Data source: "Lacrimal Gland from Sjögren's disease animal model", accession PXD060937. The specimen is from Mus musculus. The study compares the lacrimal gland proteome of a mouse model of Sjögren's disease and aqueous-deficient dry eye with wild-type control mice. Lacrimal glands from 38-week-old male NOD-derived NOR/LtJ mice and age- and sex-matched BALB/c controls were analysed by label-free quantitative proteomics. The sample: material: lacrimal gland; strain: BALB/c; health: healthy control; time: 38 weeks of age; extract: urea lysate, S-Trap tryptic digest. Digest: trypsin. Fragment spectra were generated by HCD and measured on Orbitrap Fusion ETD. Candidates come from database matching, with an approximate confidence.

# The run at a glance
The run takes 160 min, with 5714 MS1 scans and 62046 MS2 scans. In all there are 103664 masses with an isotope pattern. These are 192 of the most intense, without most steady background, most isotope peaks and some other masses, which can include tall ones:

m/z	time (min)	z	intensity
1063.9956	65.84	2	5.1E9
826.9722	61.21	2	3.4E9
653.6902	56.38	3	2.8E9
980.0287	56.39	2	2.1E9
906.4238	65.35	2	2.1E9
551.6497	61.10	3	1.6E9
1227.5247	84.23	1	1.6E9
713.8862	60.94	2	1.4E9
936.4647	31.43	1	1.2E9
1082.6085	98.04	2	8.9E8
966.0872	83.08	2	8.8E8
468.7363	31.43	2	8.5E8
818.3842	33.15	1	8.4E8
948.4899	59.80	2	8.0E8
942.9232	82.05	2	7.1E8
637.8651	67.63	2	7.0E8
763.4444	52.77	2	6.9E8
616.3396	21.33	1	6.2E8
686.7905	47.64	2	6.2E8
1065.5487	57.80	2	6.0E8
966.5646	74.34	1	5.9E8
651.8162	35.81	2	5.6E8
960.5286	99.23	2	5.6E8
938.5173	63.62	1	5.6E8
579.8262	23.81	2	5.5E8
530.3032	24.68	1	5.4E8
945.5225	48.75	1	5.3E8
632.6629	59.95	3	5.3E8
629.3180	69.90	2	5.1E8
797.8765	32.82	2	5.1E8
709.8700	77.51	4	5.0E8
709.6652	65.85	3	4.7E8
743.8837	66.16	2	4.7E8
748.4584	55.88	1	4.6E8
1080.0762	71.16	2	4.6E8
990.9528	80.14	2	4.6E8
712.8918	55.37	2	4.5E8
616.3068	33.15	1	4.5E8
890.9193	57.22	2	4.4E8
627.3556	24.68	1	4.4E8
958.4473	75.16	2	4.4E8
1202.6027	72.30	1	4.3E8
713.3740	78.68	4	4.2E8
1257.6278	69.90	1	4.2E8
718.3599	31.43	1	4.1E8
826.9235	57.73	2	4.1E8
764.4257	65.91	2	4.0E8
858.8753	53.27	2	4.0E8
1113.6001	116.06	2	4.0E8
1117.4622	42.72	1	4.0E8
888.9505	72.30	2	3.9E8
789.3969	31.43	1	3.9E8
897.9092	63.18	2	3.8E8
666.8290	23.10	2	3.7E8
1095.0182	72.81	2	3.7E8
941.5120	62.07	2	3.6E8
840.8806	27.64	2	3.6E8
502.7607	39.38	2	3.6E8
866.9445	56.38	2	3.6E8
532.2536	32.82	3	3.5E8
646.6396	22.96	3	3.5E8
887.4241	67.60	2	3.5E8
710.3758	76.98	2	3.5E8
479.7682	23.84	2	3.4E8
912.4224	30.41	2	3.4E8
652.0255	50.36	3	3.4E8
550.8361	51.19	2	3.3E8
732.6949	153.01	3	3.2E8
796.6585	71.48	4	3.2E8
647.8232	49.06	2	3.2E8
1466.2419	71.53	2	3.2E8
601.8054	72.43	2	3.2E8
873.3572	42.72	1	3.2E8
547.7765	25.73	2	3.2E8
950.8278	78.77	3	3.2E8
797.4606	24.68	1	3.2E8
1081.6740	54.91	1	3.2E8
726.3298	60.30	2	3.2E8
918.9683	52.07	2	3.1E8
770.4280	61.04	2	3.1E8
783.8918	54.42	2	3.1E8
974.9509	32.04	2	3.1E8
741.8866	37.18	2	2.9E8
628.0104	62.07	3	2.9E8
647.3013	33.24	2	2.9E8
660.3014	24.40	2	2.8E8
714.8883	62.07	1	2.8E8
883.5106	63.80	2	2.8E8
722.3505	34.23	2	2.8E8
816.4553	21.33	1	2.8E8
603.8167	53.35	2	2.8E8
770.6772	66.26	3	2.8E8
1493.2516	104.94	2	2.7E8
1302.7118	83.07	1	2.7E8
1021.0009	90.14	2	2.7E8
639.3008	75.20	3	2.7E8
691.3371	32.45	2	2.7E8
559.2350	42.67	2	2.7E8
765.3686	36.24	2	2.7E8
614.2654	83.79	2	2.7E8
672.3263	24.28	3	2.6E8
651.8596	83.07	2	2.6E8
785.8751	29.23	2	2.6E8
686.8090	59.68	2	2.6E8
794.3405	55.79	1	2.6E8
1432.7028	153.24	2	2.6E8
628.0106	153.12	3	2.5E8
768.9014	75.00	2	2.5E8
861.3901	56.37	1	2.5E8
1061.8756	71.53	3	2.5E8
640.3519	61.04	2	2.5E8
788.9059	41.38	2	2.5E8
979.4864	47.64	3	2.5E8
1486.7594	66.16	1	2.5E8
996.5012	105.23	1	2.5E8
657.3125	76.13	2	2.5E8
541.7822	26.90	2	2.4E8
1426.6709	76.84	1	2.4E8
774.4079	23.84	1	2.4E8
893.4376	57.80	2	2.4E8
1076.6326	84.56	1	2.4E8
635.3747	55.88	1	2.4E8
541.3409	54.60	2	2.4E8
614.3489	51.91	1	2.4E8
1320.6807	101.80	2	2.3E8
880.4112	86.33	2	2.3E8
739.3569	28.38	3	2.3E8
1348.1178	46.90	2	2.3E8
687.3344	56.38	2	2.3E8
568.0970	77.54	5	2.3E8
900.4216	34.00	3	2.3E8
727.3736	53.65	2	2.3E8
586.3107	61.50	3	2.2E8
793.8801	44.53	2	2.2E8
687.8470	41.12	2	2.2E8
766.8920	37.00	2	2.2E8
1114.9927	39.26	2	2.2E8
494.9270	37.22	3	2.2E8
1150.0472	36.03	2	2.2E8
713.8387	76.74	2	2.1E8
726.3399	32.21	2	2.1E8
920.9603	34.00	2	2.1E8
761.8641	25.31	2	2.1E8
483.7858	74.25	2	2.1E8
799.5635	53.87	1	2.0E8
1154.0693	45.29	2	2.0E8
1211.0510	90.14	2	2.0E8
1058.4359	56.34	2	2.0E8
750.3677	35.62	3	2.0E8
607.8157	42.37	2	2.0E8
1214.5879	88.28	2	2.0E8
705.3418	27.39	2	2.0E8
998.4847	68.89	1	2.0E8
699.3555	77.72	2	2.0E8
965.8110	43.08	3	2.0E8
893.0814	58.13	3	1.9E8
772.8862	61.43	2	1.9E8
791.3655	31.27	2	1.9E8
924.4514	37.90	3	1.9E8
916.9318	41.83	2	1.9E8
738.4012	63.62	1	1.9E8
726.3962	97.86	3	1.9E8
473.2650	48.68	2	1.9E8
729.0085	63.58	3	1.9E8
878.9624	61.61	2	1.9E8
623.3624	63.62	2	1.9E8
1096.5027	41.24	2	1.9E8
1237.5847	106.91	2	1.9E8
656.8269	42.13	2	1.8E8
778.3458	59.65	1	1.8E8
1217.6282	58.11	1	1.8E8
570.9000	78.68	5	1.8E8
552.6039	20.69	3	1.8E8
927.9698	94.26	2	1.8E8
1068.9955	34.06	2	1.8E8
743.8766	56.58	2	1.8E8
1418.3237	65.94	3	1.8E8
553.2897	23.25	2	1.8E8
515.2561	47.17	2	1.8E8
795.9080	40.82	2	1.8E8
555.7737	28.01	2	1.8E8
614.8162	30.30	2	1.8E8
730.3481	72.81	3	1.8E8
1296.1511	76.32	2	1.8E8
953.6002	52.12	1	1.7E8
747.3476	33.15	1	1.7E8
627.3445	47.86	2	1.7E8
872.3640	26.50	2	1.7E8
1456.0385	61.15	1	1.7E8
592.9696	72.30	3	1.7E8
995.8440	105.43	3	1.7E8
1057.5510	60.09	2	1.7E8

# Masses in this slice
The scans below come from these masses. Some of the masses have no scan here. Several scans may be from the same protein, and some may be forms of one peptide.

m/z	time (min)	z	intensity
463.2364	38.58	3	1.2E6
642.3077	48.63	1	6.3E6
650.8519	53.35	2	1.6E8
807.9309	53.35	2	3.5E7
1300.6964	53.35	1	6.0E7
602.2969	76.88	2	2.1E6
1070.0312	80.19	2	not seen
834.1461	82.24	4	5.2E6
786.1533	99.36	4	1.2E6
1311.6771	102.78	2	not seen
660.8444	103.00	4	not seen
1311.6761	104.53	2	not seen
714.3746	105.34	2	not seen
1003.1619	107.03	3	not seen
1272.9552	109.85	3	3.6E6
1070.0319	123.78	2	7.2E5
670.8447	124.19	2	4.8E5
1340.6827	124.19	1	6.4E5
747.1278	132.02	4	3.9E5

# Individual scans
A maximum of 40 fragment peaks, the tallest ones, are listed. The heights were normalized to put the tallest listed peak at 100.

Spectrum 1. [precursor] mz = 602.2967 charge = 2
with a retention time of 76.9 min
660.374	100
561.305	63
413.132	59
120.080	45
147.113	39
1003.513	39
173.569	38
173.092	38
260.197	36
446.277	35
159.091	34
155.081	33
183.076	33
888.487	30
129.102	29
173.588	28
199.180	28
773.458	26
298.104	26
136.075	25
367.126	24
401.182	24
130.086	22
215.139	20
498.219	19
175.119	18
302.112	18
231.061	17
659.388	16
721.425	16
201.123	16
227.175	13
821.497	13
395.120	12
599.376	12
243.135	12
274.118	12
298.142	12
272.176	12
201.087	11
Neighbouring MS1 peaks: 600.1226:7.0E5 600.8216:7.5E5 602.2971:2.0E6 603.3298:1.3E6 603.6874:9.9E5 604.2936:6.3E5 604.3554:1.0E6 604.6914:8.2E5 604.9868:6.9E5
Best hit: EADDIVN[Deamidated]WLK, probability 99%
Protein: Protein disulfide-isomerase (P4hb, P09103)
Peak assignments: 147.113 (y1) | 260.197 (y2) | 446.277 (y3) | 561.305 (y4) | 660.374 (y5) | 773.458 (y6) | 888.487 (y7) | 1003.513 (y8) | 201.087 (b2) | 129.102 (y1-H2O) | 130.086 (y1-NH3) | 183.076 (b2-H2O) | 298.104 (b3-H2O) | 413.132 (b4-H2O) | 173.092 (a2) | 231.061 (DD internal) | 274.118 (N[Deamidated]W-CO internal) | 302.112 (N[Deamidated]W internal) | 401.182 (VN[Deamidated]W internal) | 159.091 (imm(W))

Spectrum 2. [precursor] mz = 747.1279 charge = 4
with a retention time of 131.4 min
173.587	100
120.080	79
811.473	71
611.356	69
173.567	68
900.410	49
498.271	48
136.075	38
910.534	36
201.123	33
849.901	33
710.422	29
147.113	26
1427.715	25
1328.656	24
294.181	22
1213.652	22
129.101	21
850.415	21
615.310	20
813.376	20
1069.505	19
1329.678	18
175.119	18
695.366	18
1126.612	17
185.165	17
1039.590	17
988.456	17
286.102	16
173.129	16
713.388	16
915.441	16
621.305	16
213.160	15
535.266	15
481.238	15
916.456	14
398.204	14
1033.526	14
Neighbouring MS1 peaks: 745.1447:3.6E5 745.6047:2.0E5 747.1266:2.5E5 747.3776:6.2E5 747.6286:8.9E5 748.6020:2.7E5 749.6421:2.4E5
Best hit: TGPAATTLSDTAAAESLVDSSEVTVIGFFK, probability 99%
Protein: Protein disulfide-isomerase (P4hb, P09103)
Peak assignments: 147.113 (y1) | 294.181 (y2) | 498.271 (y4) | 611.356 (y5) | 710.422 (y6) | 811.473 (y7) | 910.534 (y8) | 1039.590 (y9) | 1126.612 (y10) | 1213.652 (y11) | 1328.656 (y12) | 398.204 (b5) | 713.388 (b8) | 915.441 (b10) | 129.101 (y1-H2O) | 481.238 (b6-H2O) | 695.366 (b8-H2O) | 1069.505 (b12-H2O) | 173.129 (LS-CO internal) | 185.165 (LV-CO internal) | 201.123 (LS internal) | 213.160 (LV internal) | 120.080 (imm(F))

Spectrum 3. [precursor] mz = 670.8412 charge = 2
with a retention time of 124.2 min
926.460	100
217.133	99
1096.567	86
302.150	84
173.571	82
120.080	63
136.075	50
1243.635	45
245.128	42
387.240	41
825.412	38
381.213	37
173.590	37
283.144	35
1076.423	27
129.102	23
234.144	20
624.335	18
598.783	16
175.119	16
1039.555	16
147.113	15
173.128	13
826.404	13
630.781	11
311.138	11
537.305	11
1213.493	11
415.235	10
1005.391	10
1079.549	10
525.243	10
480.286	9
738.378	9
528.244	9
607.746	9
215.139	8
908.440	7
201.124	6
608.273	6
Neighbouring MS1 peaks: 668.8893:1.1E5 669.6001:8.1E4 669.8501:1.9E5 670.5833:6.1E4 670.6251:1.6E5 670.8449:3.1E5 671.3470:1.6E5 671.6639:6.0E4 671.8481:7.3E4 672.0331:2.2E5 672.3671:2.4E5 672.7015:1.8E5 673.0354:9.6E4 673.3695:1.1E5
Best hit: PFGITSNSGVFSK, probability 99%
Protein: Protein disulfide-isomerase (P4hb, P09103)
Peak assignments: 147.113 (y1) | 234.144 (y2) | 381.213 (y3) | 480.286 (y4) | 537.305 (y5) | 624.335 (y6) | 738.378 (y7) | 825.412 (y8) | 926.460 (y9) | 1039.555 (y10) | 1096.567 (y11) | 1243.635 (y12) | 245.128 (b2) | 302.150 (b3) | 415.235 (b4) | 129.102 (y1-H2O) | 908.440 (y9-H2O) | 1079.549 (y11-NH3) | 217.133 (a2) | 387.240 (a4) | 215.139 (IT internal) | 120.080 (imm(F))

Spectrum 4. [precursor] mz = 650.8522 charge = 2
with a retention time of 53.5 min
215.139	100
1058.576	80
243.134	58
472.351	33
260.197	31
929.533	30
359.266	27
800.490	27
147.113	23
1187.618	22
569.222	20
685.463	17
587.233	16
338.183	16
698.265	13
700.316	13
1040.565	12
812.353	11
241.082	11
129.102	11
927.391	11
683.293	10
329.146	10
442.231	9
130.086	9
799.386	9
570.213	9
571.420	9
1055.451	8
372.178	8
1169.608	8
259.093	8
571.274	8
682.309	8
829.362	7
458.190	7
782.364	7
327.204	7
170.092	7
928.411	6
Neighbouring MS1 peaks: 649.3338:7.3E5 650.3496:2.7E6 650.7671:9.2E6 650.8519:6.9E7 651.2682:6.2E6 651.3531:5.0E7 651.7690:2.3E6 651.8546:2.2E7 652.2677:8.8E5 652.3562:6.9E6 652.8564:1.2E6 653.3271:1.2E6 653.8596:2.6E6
Best hit: LEEEDNVLVLK, probability 99%
Protein: Protein disulfide-isomerase (P4hb, P09103)
Peak assignments: 147.113 (y1) | 260.197 (y2) | 359.266 (y3) | 472.351 (y4) | 571.420 (y5) | 685.463 (y6) | 800.490 (y7) | 929.533 (y8) | 1058.576 (y9) | 1187.618 (y10) | 243.134 (b2) | 372.178 (b3) | 829.362 (b7) | 129.102 (y1-H2O) | 130.086 (y1-NH3) | 1040.565 (y9-H2O) | 1169.608 (y10-H2O) | 215.139 (a2) | 241.082 (EE-H2O internal) | 259.093 (EE internal) | 327.204 (NVL internal) | 329.146 (DNV internal) | 442.231 (DNVL internal) | 458.190 (EDNV internal)

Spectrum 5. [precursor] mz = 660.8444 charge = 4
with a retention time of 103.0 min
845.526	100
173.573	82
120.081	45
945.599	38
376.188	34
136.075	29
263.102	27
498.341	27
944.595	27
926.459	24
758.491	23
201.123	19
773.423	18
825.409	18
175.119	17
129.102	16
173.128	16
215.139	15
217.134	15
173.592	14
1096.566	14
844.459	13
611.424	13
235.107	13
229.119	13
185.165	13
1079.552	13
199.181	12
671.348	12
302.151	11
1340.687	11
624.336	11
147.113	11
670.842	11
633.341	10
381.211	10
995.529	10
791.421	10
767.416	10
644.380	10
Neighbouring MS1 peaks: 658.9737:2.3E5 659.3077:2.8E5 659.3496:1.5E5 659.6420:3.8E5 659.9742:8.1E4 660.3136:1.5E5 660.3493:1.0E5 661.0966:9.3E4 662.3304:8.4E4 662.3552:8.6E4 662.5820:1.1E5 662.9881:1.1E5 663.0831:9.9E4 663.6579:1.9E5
Against scan 3, the neutral mass is about 1299.68 Da heavier. Shared peaks include that scan's y1, y3, y6, y8, y9 and y11.
Best hit: QFLLAAEAIDDIPFGITSNSGVFSK, probability 90%
Protein: Protein disulfide-isomerase (P4hb, P09103)
Peak assignments: 147.113 (y1) | 381.211 (y3) | 624.336 (y6) | 825.409 (y8) | 926.459 (y9) | 1096.566 (y11) | 1340.687 (y13) | 670.842 (y13^2) | 644.380 (b6) | 773.423 (b7) | 844.459 (b8) | 129.102 (y1-H2O) | 302.151 (PFG internal) | 120.081 (imm(F)) | 671.348 (y13^2 13C)
Likely interfering peptide: FDLVSFIPLLR, charge 2, m/z 660.39; its peaks: 175.119 (y1) | 263.102 (b2) | 376.188 (b3) | 498.341 (y4) | 611.424 (y5) | 758.491 (y6) | 845.526 (y7) | 944.595 (y8)

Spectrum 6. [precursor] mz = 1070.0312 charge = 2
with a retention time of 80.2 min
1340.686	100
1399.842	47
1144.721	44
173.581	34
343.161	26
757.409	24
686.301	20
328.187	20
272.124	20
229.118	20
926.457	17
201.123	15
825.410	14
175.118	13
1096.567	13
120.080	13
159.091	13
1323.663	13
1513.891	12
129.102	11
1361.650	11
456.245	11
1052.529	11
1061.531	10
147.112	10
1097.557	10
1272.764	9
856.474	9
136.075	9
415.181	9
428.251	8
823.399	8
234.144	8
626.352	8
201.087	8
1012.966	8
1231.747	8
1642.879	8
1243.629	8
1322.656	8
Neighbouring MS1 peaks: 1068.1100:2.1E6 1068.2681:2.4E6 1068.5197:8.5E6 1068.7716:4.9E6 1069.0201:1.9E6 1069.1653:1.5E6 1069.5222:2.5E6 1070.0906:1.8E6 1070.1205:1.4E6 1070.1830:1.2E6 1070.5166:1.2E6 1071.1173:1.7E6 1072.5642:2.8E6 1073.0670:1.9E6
Relative to scan 5, the neutral mass is about 501.30 Da lighter. Recurring here: that scan's y1, y8, y9, y11 and y13. Moved by the same mass: that scan's b7 to 272.124 (b3 here), b8 to 343.161 (b4 here).
Best hit: AAEAIDDIPFGITSNSGVFSK, probability 99%
Protein: Protein disulfide-isomerase (P4hb, P09103)
Peak assignments: 147.112 (y1) | 234.144 (y2) | 825.410 (y8) | 926.457 (y9) | 1096.567 (y11) | 1243.629 (y12) | 1340.686 (y13) | 272.124 (b3) | 343.161 (b4) | 456.245 (b5) | 686.301 (b7) | 129.102 (y1-H2O) | 1323.663 (y13-NH3) | 428.251 (a5) | 1061.531 (parent-NH3^2) | 201.087 (AE internal) | 201.123 (ID-CO internal) | 229.118 (ID internal) | 415.181 (AIDD internal) | 120.080 (imm(F))

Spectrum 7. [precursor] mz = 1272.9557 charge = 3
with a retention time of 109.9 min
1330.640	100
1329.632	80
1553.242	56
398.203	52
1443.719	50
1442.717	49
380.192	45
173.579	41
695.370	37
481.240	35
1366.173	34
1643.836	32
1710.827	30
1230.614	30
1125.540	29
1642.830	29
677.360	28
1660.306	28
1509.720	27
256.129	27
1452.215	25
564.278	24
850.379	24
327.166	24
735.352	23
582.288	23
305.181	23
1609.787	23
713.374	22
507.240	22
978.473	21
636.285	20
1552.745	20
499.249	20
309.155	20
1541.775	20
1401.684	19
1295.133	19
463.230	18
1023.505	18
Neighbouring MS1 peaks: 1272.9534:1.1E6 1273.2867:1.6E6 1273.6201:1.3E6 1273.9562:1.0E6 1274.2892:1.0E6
Compared with scan 2, this peptide measures about 831.36 Da heavier. The peaks in common include scan 2's b5. Shifted by that mass: scan 2's y1 to 978.473 (y9 here), y2 to 1125.540 (y10 here), y4 to 1329.632 (y12 here), y5 to 1442.717 (y13 here), y6 to 1541.775 (y14 here).
Best hit: TGPAATTLSDTAAAESLVDSSEVTVIGFFKDVESDSAK, probability 90%
Protein: Protein disulfide-isomerase (P4hb, P09103)
Peak assignments: 305.181 (y3) | 507.240 (y5) | 636.285 (y6) | 735.352 (y7) | 850.379 (y8) | 978.473 (y9) | 1125.540 (y10) | 1329.632 (y12) | 1442.717 (y13) | 1541.775 (y14) | 1642.830 (y15) | 1552.745 (y30^2) | 256.129 (b3) | 327.166 (b4) | 398.203 (b5) | 499.249 (b6) | 309.155 (b4-H2O) | 380.192 (b5-H2O) | 481.240 (b6-H2O) | 582.288 (b7-H2O) | 695.370 (b8-H2O) | 1330.640 (y12 13C) | 1443.719 (y13 13C) | 1553.242 (y30^2 13C) | 1643.836 (y15 13C)

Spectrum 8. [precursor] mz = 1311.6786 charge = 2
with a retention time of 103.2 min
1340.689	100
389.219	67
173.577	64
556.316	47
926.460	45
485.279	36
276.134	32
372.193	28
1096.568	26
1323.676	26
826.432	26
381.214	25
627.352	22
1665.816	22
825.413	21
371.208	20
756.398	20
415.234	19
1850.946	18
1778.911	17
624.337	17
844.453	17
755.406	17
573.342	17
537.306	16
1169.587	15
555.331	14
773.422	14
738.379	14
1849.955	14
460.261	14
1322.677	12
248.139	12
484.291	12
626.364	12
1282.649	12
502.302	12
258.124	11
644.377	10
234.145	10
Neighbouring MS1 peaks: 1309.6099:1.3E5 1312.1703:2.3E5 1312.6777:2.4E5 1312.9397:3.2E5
Best hit: QFLLAAEAID[Dehydrated]DIPFGITSNSGVFSK, probability 45%; else QFLLAAEAIDD[Dehydrated]IPFGITSNSGVFSK, probability 45%
Too few site-determining ions to place the modification firmly.
Protein: Protein disulfide-isomerase (P4hb, P09103)
Peak assignments (best match): 234.145 (y2) | 381.214 (y3) | 537.306 (y5) | 624.337 (y6) | 738.379 (y7) | 825.413 (y8) | 926.460 (y9) | 1096.568 (y11) | 1340.689 (y13) | 1665.816 (y16) | 1778.911 (y17) | 1849.955 (y18) | 276.134 (b2) | 389.219 (b3) | 502.302 (b4) | 573.342 (b5) | 644.377 (b6) | 773.422 (b7) | 844.453 (b8) | 1169.587 (b11) | 1322.677 (y13-H2O) | 1323.676 (y13-NH3) | 258.124 (b2-H2O) | 371.208 (b3-H2O) | 372.193 (b3-NH3) | 484.291 (b4-H2O) | 485.279 (b4-NH3) | 555.331 (b5-H2O) | 556.316 (b5-NH3) | 626.364 (b6-H2O) | 627.352 (b6-NH3) | 755.406 (b7-H2O) | 756.398 (b7-NH3) | 248.139 (a2) | 415.234 (IPFG internal) | 1850.946 (y18 13C)

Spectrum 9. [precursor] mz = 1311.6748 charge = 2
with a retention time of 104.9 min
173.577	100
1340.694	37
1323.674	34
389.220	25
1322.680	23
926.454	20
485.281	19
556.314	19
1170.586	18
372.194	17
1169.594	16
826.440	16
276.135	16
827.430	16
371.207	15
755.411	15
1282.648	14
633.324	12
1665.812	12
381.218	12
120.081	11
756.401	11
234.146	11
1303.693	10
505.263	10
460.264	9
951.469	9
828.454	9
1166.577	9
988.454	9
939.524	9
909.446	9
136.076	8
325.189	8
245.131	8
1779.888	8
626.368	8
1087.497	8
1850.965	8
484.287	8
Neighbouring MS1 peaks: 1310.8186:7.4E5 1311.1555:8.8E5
Best hit: QFLLAAEAID[Dehydrated]DIPFGITSNSGVFSK, probability 20%; else QFLLAAEAIDD[Dehydrated]IPFGITSNSGVFSK, probability 20%
Too few site-determining ions to place the modification firmly.
Protein: Protein disulfide-isomerase (P4hb, P09103), if the peptide is right
Peak assignments (best match): 234.146 (y2) | 381.218 (y3) | 926.454 (y9) | 1340.694 (y13) | 1665.812 (y16) | 276.135 (b2) | 389.220 (b3) | 1169.594 (b11) | 1282.648 (b12) | 909.446 (y9-NH3) | 1322.680 (y13-H2O) | 1323.674 (y13-NH3) | 371.207 (b3-H2O) | 372.194 (b3-NH3) | 484.287 (b4-H2O) | 485.281 (b4-NH3) | 556.314 (b5-NH3) | 626.368 (b6-H2O) | 755.411 (b7-H2O) | 756.401 (b7-NH3) | 826.440 (b8-H2O) | 827.430 (b8-NH3) | 939.524 (b9-H2O) | 245.131 (PF internal) | 120.081 (imm(F))

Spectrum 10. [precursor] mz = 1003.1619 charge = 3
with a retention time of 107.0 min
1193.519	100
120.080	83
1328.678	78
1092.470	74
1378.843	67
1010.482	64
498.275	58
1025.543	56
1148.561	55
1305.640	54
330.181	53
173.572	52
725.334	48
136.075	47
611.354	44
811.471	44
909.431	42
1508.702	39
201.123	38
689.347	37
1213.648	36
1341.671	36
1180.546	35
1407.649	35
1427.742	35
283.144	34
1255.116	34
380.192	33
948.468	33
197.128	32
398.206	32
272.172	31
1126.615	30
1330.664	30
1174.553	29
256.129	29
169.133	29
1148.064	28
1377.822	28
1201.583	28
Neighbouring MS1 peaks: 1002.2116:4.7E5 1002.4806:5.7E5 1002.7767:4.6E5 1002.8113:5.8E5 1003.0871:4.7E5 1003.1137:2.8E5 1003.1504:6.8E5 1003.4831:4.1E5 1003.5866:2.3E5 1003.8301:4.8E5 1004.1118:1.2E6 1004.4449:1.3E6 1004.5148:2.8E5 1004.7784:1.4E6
Best hit: TGPAATTLSDTAAAESLVDSSEVTVIGFFK plus a sodium ion in place of a proton (+21.982 Da), site not determined, probability 40%
Protein: Protein disulfide-isomerase (P4hb, P09103), if the peptide is right
Peak assignments: 498.275 (y4) | 611.354 (y5) | 811.471 (y7) | 1126.615 (y10) | 1213.648 (y11) | 1328.678 (y12) | 1427.742 (y13) | 1148.064 (y22^2) | 1255.116 (y24^2) | 1305.640 (y25^2) | 256.129 (b3) | 398.206 (b5) | 1180.546 (b13) | 380.192 (b5-H2O) | 120.080 (imm(F)) | 1148.561 (y22^2 13C)

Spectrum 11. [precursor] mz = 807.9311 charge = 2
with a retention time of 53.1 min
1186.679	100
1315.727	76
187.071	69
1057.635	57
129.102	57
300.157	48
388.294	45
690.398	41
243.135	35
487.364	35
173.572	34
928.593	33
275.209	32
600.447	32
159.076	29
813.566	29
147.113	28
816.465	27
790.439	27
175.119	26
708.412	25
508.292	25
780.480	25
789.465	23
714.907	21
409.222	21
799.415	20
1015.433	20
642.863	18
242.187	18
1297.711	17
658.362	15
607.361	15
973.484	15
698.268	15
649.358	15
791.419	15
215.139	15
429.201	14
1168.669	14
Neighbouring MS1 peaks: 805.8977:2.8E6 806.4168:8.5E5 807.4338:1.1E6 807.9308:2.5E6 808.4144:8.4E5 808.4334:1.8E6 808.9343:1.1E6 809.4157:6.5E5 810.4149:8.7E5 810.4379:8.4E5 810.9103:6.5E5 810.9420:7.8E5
Best hit: DALEEEDNVLVLKK, probability 99%
Protein: Protein disulfide-isomerase (P4hb, P09103)
Peak assignments: 147.113 (y1) | 275.209 (y2) | 388.294 (y3) | 487.364 (y4) | 600.447 (y5) | 813.566 (y7) | 928.593 (y8) | 1057.635 (y9) | 1186.679 (y10) | 1315.727 (y11) | 658.362 (y11^2) | 714.907 (y12^2) | 187.071 (b2) | 300.157 (b3) | 429.201 (b4) | 1015.433 (b9) | 129.102 (y1-H2O) | 1168.669 (y10-H2O) | 1297.711 (y11-H2O) | 649.358 (y11-H2O^2) | 159.076 (a2) | 799.415 (parent-NH3^2) | 215.139 (LE-CO internal) | 242.187 (LK internal) | 243.135 (LE internal)

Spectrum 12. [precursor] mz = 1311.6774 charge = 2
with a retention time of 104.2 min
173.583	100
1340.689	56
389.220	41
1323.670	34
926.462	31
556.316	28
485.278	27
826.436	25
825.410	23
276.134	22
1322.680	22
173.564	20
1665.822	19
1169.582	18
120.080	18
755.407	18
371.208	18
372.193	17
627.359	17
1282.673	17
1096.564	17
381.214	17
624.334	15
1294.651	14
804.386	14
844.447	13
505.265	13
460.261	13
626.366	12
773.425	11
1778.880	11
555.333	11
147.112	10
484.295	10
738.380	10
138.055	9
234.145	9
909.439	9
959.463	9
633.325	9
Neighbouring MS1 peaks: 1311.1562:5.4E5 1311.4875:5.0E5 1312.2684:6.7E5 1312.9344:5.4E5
Best hit: QFLLAAEAID[Dehydrated]DIPFGITSNSGVFSK, probability 45%; else QFLLAAEAIDD[Dehydrated]IPFGITSNSGVFSK, probability 45%
Too few site-determining ions to place the modification firmly.
Protein: Protein disulfide-isomerase (P4hb, P09103)
Peak assignments (best match): 147.112 (y1) | 234.145 (y2) | 381.214 (y3) | 624.334 (y6) | 738.380 (y7) | 825.410 (y8) | 926.462 (y9) | 1096.564 (y11) | 1340.689 (y13) | 1665.822 (y16) | 1778.880 (y17) | 276.134 (b2) | 389.220 (b3) | 773.425 (b7) | 844.447 (b8) | 1169.582 (b11) | 1282.673 (b12) | 909.439 (y9-NH3) | 1322.680 (y13-H2O) | 1323.670 (y13-NH3) | 371.208 (b3-H2O) | 372.193 (b3-NH3) | 484.295 (b4-H2O) | 485.278 (b4-NH3) | 555.333 (b5-H2O) | 556.316 (b5-NH3) | 626.366 (b6-H2O) | 627.359 (b6-NH3) | 755.407 (b7-H2O) | 826.436 (b8-H2O) | 120.080 (imm(F))

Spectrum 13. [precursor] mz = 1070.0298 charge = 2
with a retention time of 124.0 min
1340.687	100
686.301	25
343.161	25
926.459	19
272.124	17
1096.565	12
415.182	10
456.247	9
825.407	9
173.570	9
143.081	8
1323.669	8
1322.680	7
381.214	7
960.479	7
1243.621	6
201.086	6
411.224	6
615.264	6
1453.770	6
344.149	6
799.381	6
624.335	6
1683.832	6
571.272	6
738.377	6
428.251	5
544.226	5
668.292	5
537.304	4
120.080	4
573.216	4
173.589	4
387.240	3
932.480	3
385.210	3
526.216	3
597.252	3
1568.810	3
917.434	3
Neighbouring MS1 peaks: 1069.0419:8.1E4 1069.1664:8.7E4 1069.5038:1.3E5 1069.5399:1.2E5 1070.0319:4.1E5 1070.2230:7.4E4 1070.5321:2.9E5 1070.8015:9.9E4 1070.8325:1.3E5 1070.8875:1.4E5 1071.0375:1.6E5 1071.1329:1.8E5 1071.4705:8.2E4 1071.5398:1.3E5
The same precursor as scan 6, but 44 min later. Recurring here: that scan's b4, b5, b7, y8, y9, y11, y12 and y13.
Best hit: AAEAIDDIPFGITSNSGVFSK, probability 99%
Protein: Protein disulfide-isomerase (P4hb, P09103)
Peak assignments: 381.214 (y3) | 537.304 (y5) | 624.335 (y6) | 738.377 (y7) | 825.407 (y8) | 926.459 (y9) | 1096.565 (y11) | 1243.621 (y12) | 1340.687 (y13) | 1453.770 (y14) | 1568.810 (y15) | 1683.832 (y16) | 143.081 (b2) | 272.124 (b3) | 343.161 (b4) | 456.247 (b5) | 571.272 (b6) | 686.301 (b7) | 799.381 (b8) | 1322.680 (y13-H2O) | 1323.669 (y13-NH3) | 668.292 (b7-H2O) | 428.251 (a5) | 201.086 (AE internal) | 344.149 (IDD internal) | 385.210 (AEAI internal) | 415.182 (AIDD internal) | 120.080 (imm(F))

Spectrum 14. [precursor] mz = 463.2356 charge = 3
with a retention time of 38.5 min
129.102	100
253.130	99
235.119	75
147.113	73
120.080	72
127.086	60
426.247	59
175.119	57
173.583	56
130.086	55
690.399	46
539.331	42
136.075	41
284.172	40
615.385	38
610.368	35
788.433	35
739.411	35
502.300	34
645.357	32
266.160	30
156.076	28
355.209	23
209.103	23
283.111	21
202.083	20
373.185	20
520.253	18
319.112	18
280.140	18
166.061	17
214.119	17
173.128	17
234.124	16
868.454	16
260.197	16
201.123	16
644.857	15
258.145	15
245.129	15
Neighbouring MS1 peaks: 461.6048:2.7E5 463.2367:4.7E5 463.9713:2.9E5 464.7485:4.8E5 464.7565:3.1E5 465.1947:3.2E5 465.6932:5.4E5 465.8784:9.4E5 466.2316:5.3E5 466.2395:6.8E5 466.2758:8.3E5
Best hit: [Carbamyl]-KSNFEEALAAHK, probability 80%
Protein: Protein disulfide-isomerase (P4hb, P09103), if the peptide is right
Peak assignments: 147.113 (y1) | 284.172 (y2) | 355.209 (y3) | 426.247 (y4) | 539.331 (y5) | 610.368 (y6) | 739.411 (y7) | 868.454 (y8) | 373.185 (b3) | 520.253 (b4) | 129.102 (y1-H2O) | 130.086 (y1-NH3) | 266.160 (y2-H2O) | 280.140 (AAH internal) | 120.080 (imm(F))

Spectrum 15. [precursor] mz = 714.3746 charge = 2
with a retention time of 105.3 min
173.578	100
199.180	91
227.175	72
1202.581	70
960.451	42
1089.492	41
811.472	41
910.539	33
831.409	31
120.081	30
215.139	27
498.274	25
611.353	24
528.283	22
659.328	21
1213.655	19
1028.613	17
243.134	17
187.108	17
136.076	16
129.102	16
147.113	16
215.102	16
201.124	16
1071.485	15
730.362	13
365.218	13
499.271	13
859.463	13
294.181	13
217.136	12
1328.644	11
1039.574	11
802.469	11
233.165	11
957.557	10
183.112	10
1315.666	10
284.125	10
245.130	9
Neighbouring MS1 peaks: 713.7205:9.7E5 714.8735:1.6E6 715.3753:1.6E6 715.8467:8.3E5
Against scan 2, the neutral mass is about 1557.75 Da lighter. The peaks in common include that scan's y1, y2, y4, y5, y7, y8, y9 and y11.
Best hit: VDSSEVTVIGFFK, probability 99%
Protein: Protein disulfide-isomerase (P4hb, P09103)
Peak assignments: 147.113 (y1) | 294.181 (y2) | 498.274 (y4) | 611.353 (y5) | 811.472 (y7) | 910.539 (y8) | 1039.574 (y9) | 1213.655 (y11) | 215.102 (b2) | 129.102 (y1-H2O) | 284.125 (b3-H2O) | 187.108 (a2) | 120.081 (imm(F))

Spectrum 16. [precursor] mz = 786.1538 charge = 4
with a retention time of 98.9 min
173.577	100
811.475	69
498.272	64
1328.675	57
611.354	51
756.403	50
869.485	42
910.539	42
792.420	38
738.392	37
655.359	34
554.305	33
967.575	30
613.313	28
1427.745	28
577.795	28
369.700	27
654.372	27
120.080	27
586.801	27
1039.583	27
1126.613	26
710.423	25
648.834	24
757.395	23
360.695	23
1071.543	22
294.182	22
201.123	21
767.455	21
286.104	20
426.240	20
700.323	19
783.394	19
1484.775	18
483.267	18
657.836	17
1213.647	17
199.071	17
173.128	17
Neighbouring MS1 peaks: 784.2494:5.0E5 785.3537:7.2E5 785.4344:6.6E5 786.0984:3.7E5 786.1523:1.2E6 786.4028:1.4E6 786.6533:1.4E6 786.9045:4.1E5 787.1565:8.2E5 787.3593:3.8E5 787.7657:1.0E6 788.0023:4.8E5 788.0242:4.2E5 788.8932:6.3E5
Relative to scan 2, this peptide measures about 156.10 Da heavier. Recurring here: that scan's y5, y6, y7, y8, y9, y10, y11 and y12. Moved by the same mass: that scan's b5 to 554.305 (b6 here), b8 to 869.485 (b9 here), b10 to 1071.543 (b11 here).
Best hit: RTGPAATTLSDTAAAESLVDSSEVTVIGFFK, probability 99%
Protein: Protein disulfide-isomerase (P4hb, P09103)
Peak assignments: 294.182 (y2) | 498.272 (y4) | 611.354 (y5) | 710.423 (y6) | 811.475 (y7) | 910.539 (y8) | 1039.583 (y9) | 1126.613 (y10) | 1213.647 (y11) | 1328.675 (y12) | 1427.745 (y13) | 483.267 (b5) | 554.305 (b6) | 655.359 (b7) | 756.403 (b8) | 869.485 (b9) | 1071.543 (b11) | 586.801 (b12^2) | 657.836 (b14^2) | 738.392 (b8-H2O) | 369.700 (b8-H2O^2) | 426.240 (b9-H2O^2) | 577.795 (b12-H2O^2) | 613.313 (b13-H2O^2) | 648.834 (b14-H2O^2) | 173.128 (LS-CO internal) | 201.123 (LS internal) | 120.080 (imm(F))

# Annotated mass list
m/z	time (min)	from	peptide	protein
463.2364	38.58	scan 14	[Carbamyl]-KSNFEEALAAHK (uncertain)	P4hb, if the peptide is right
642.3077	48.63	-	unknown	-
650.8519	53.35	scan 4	LEEEDNVLVLK	P4hb
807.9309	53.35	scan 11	DALEEEDNVLVLKK	P4hb
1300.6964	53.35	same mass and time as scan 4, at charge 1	LEEEDNVLVLK	P4hb
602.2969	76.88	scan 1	EADDIVN[Deamidated]WLK	P4hb
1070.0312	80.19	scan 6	AAEAIDDIPFGITSNSGVFSK	P4hb
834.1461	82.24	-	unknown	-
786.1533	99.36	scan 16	RTGPAATTLSDTAAAESLVDSSEVTVIGFFK	P4hb
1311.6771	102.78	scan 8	QFLLAAEAID[Dehydrated]DIPFGITSNSGVFSK (site uncertain)	P4hb
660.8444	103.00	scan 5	QFLLAAEAIDDIPFGITSNSGVFSK	P4hb
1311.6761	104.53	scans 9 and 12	QFLLAAEAID[Dehydrated]DIPFGITSNSGVFSK (site uncertain)	P4hb
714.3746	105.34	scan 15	VDSSEVTVIGFFK	P4hb
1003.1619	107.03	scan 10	TGPAATTLSDTAAAESLVDSSEVTVIGFFK with a sodium ion in place of a proton (+21.982 Da) (unlocalised) (only a guess)	P4hb, if the peptide is right
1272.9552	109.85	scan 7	TGPAATTLSDTAAAESLVDSSEVTVIGFFKDVESDSAK	P4hb
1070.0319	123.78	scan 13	AAEAIDDIPFGITSNSGVFSK	P4hb
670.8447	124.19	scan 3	PFGITSNSGVFSK	P4hb
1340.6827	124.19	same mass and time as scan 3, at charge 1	PFGITSNSGVFSK	P4hb
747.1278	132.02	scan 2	TGPAATTLSDTAAAESLVDSSEVTVIGFFK	P4hb

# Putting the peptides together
- Scans 1, 2, 3, 4, 5, 6, 7, 8, 11, 12, 13, 15 and 16: 10 peptides of Protein disulfide-isomerase (P4hb, P09103). These scans cover residues 20-33, 123-132 and 134-197 of its 509 residues. Scans 9, 10 and 14 may belong here too.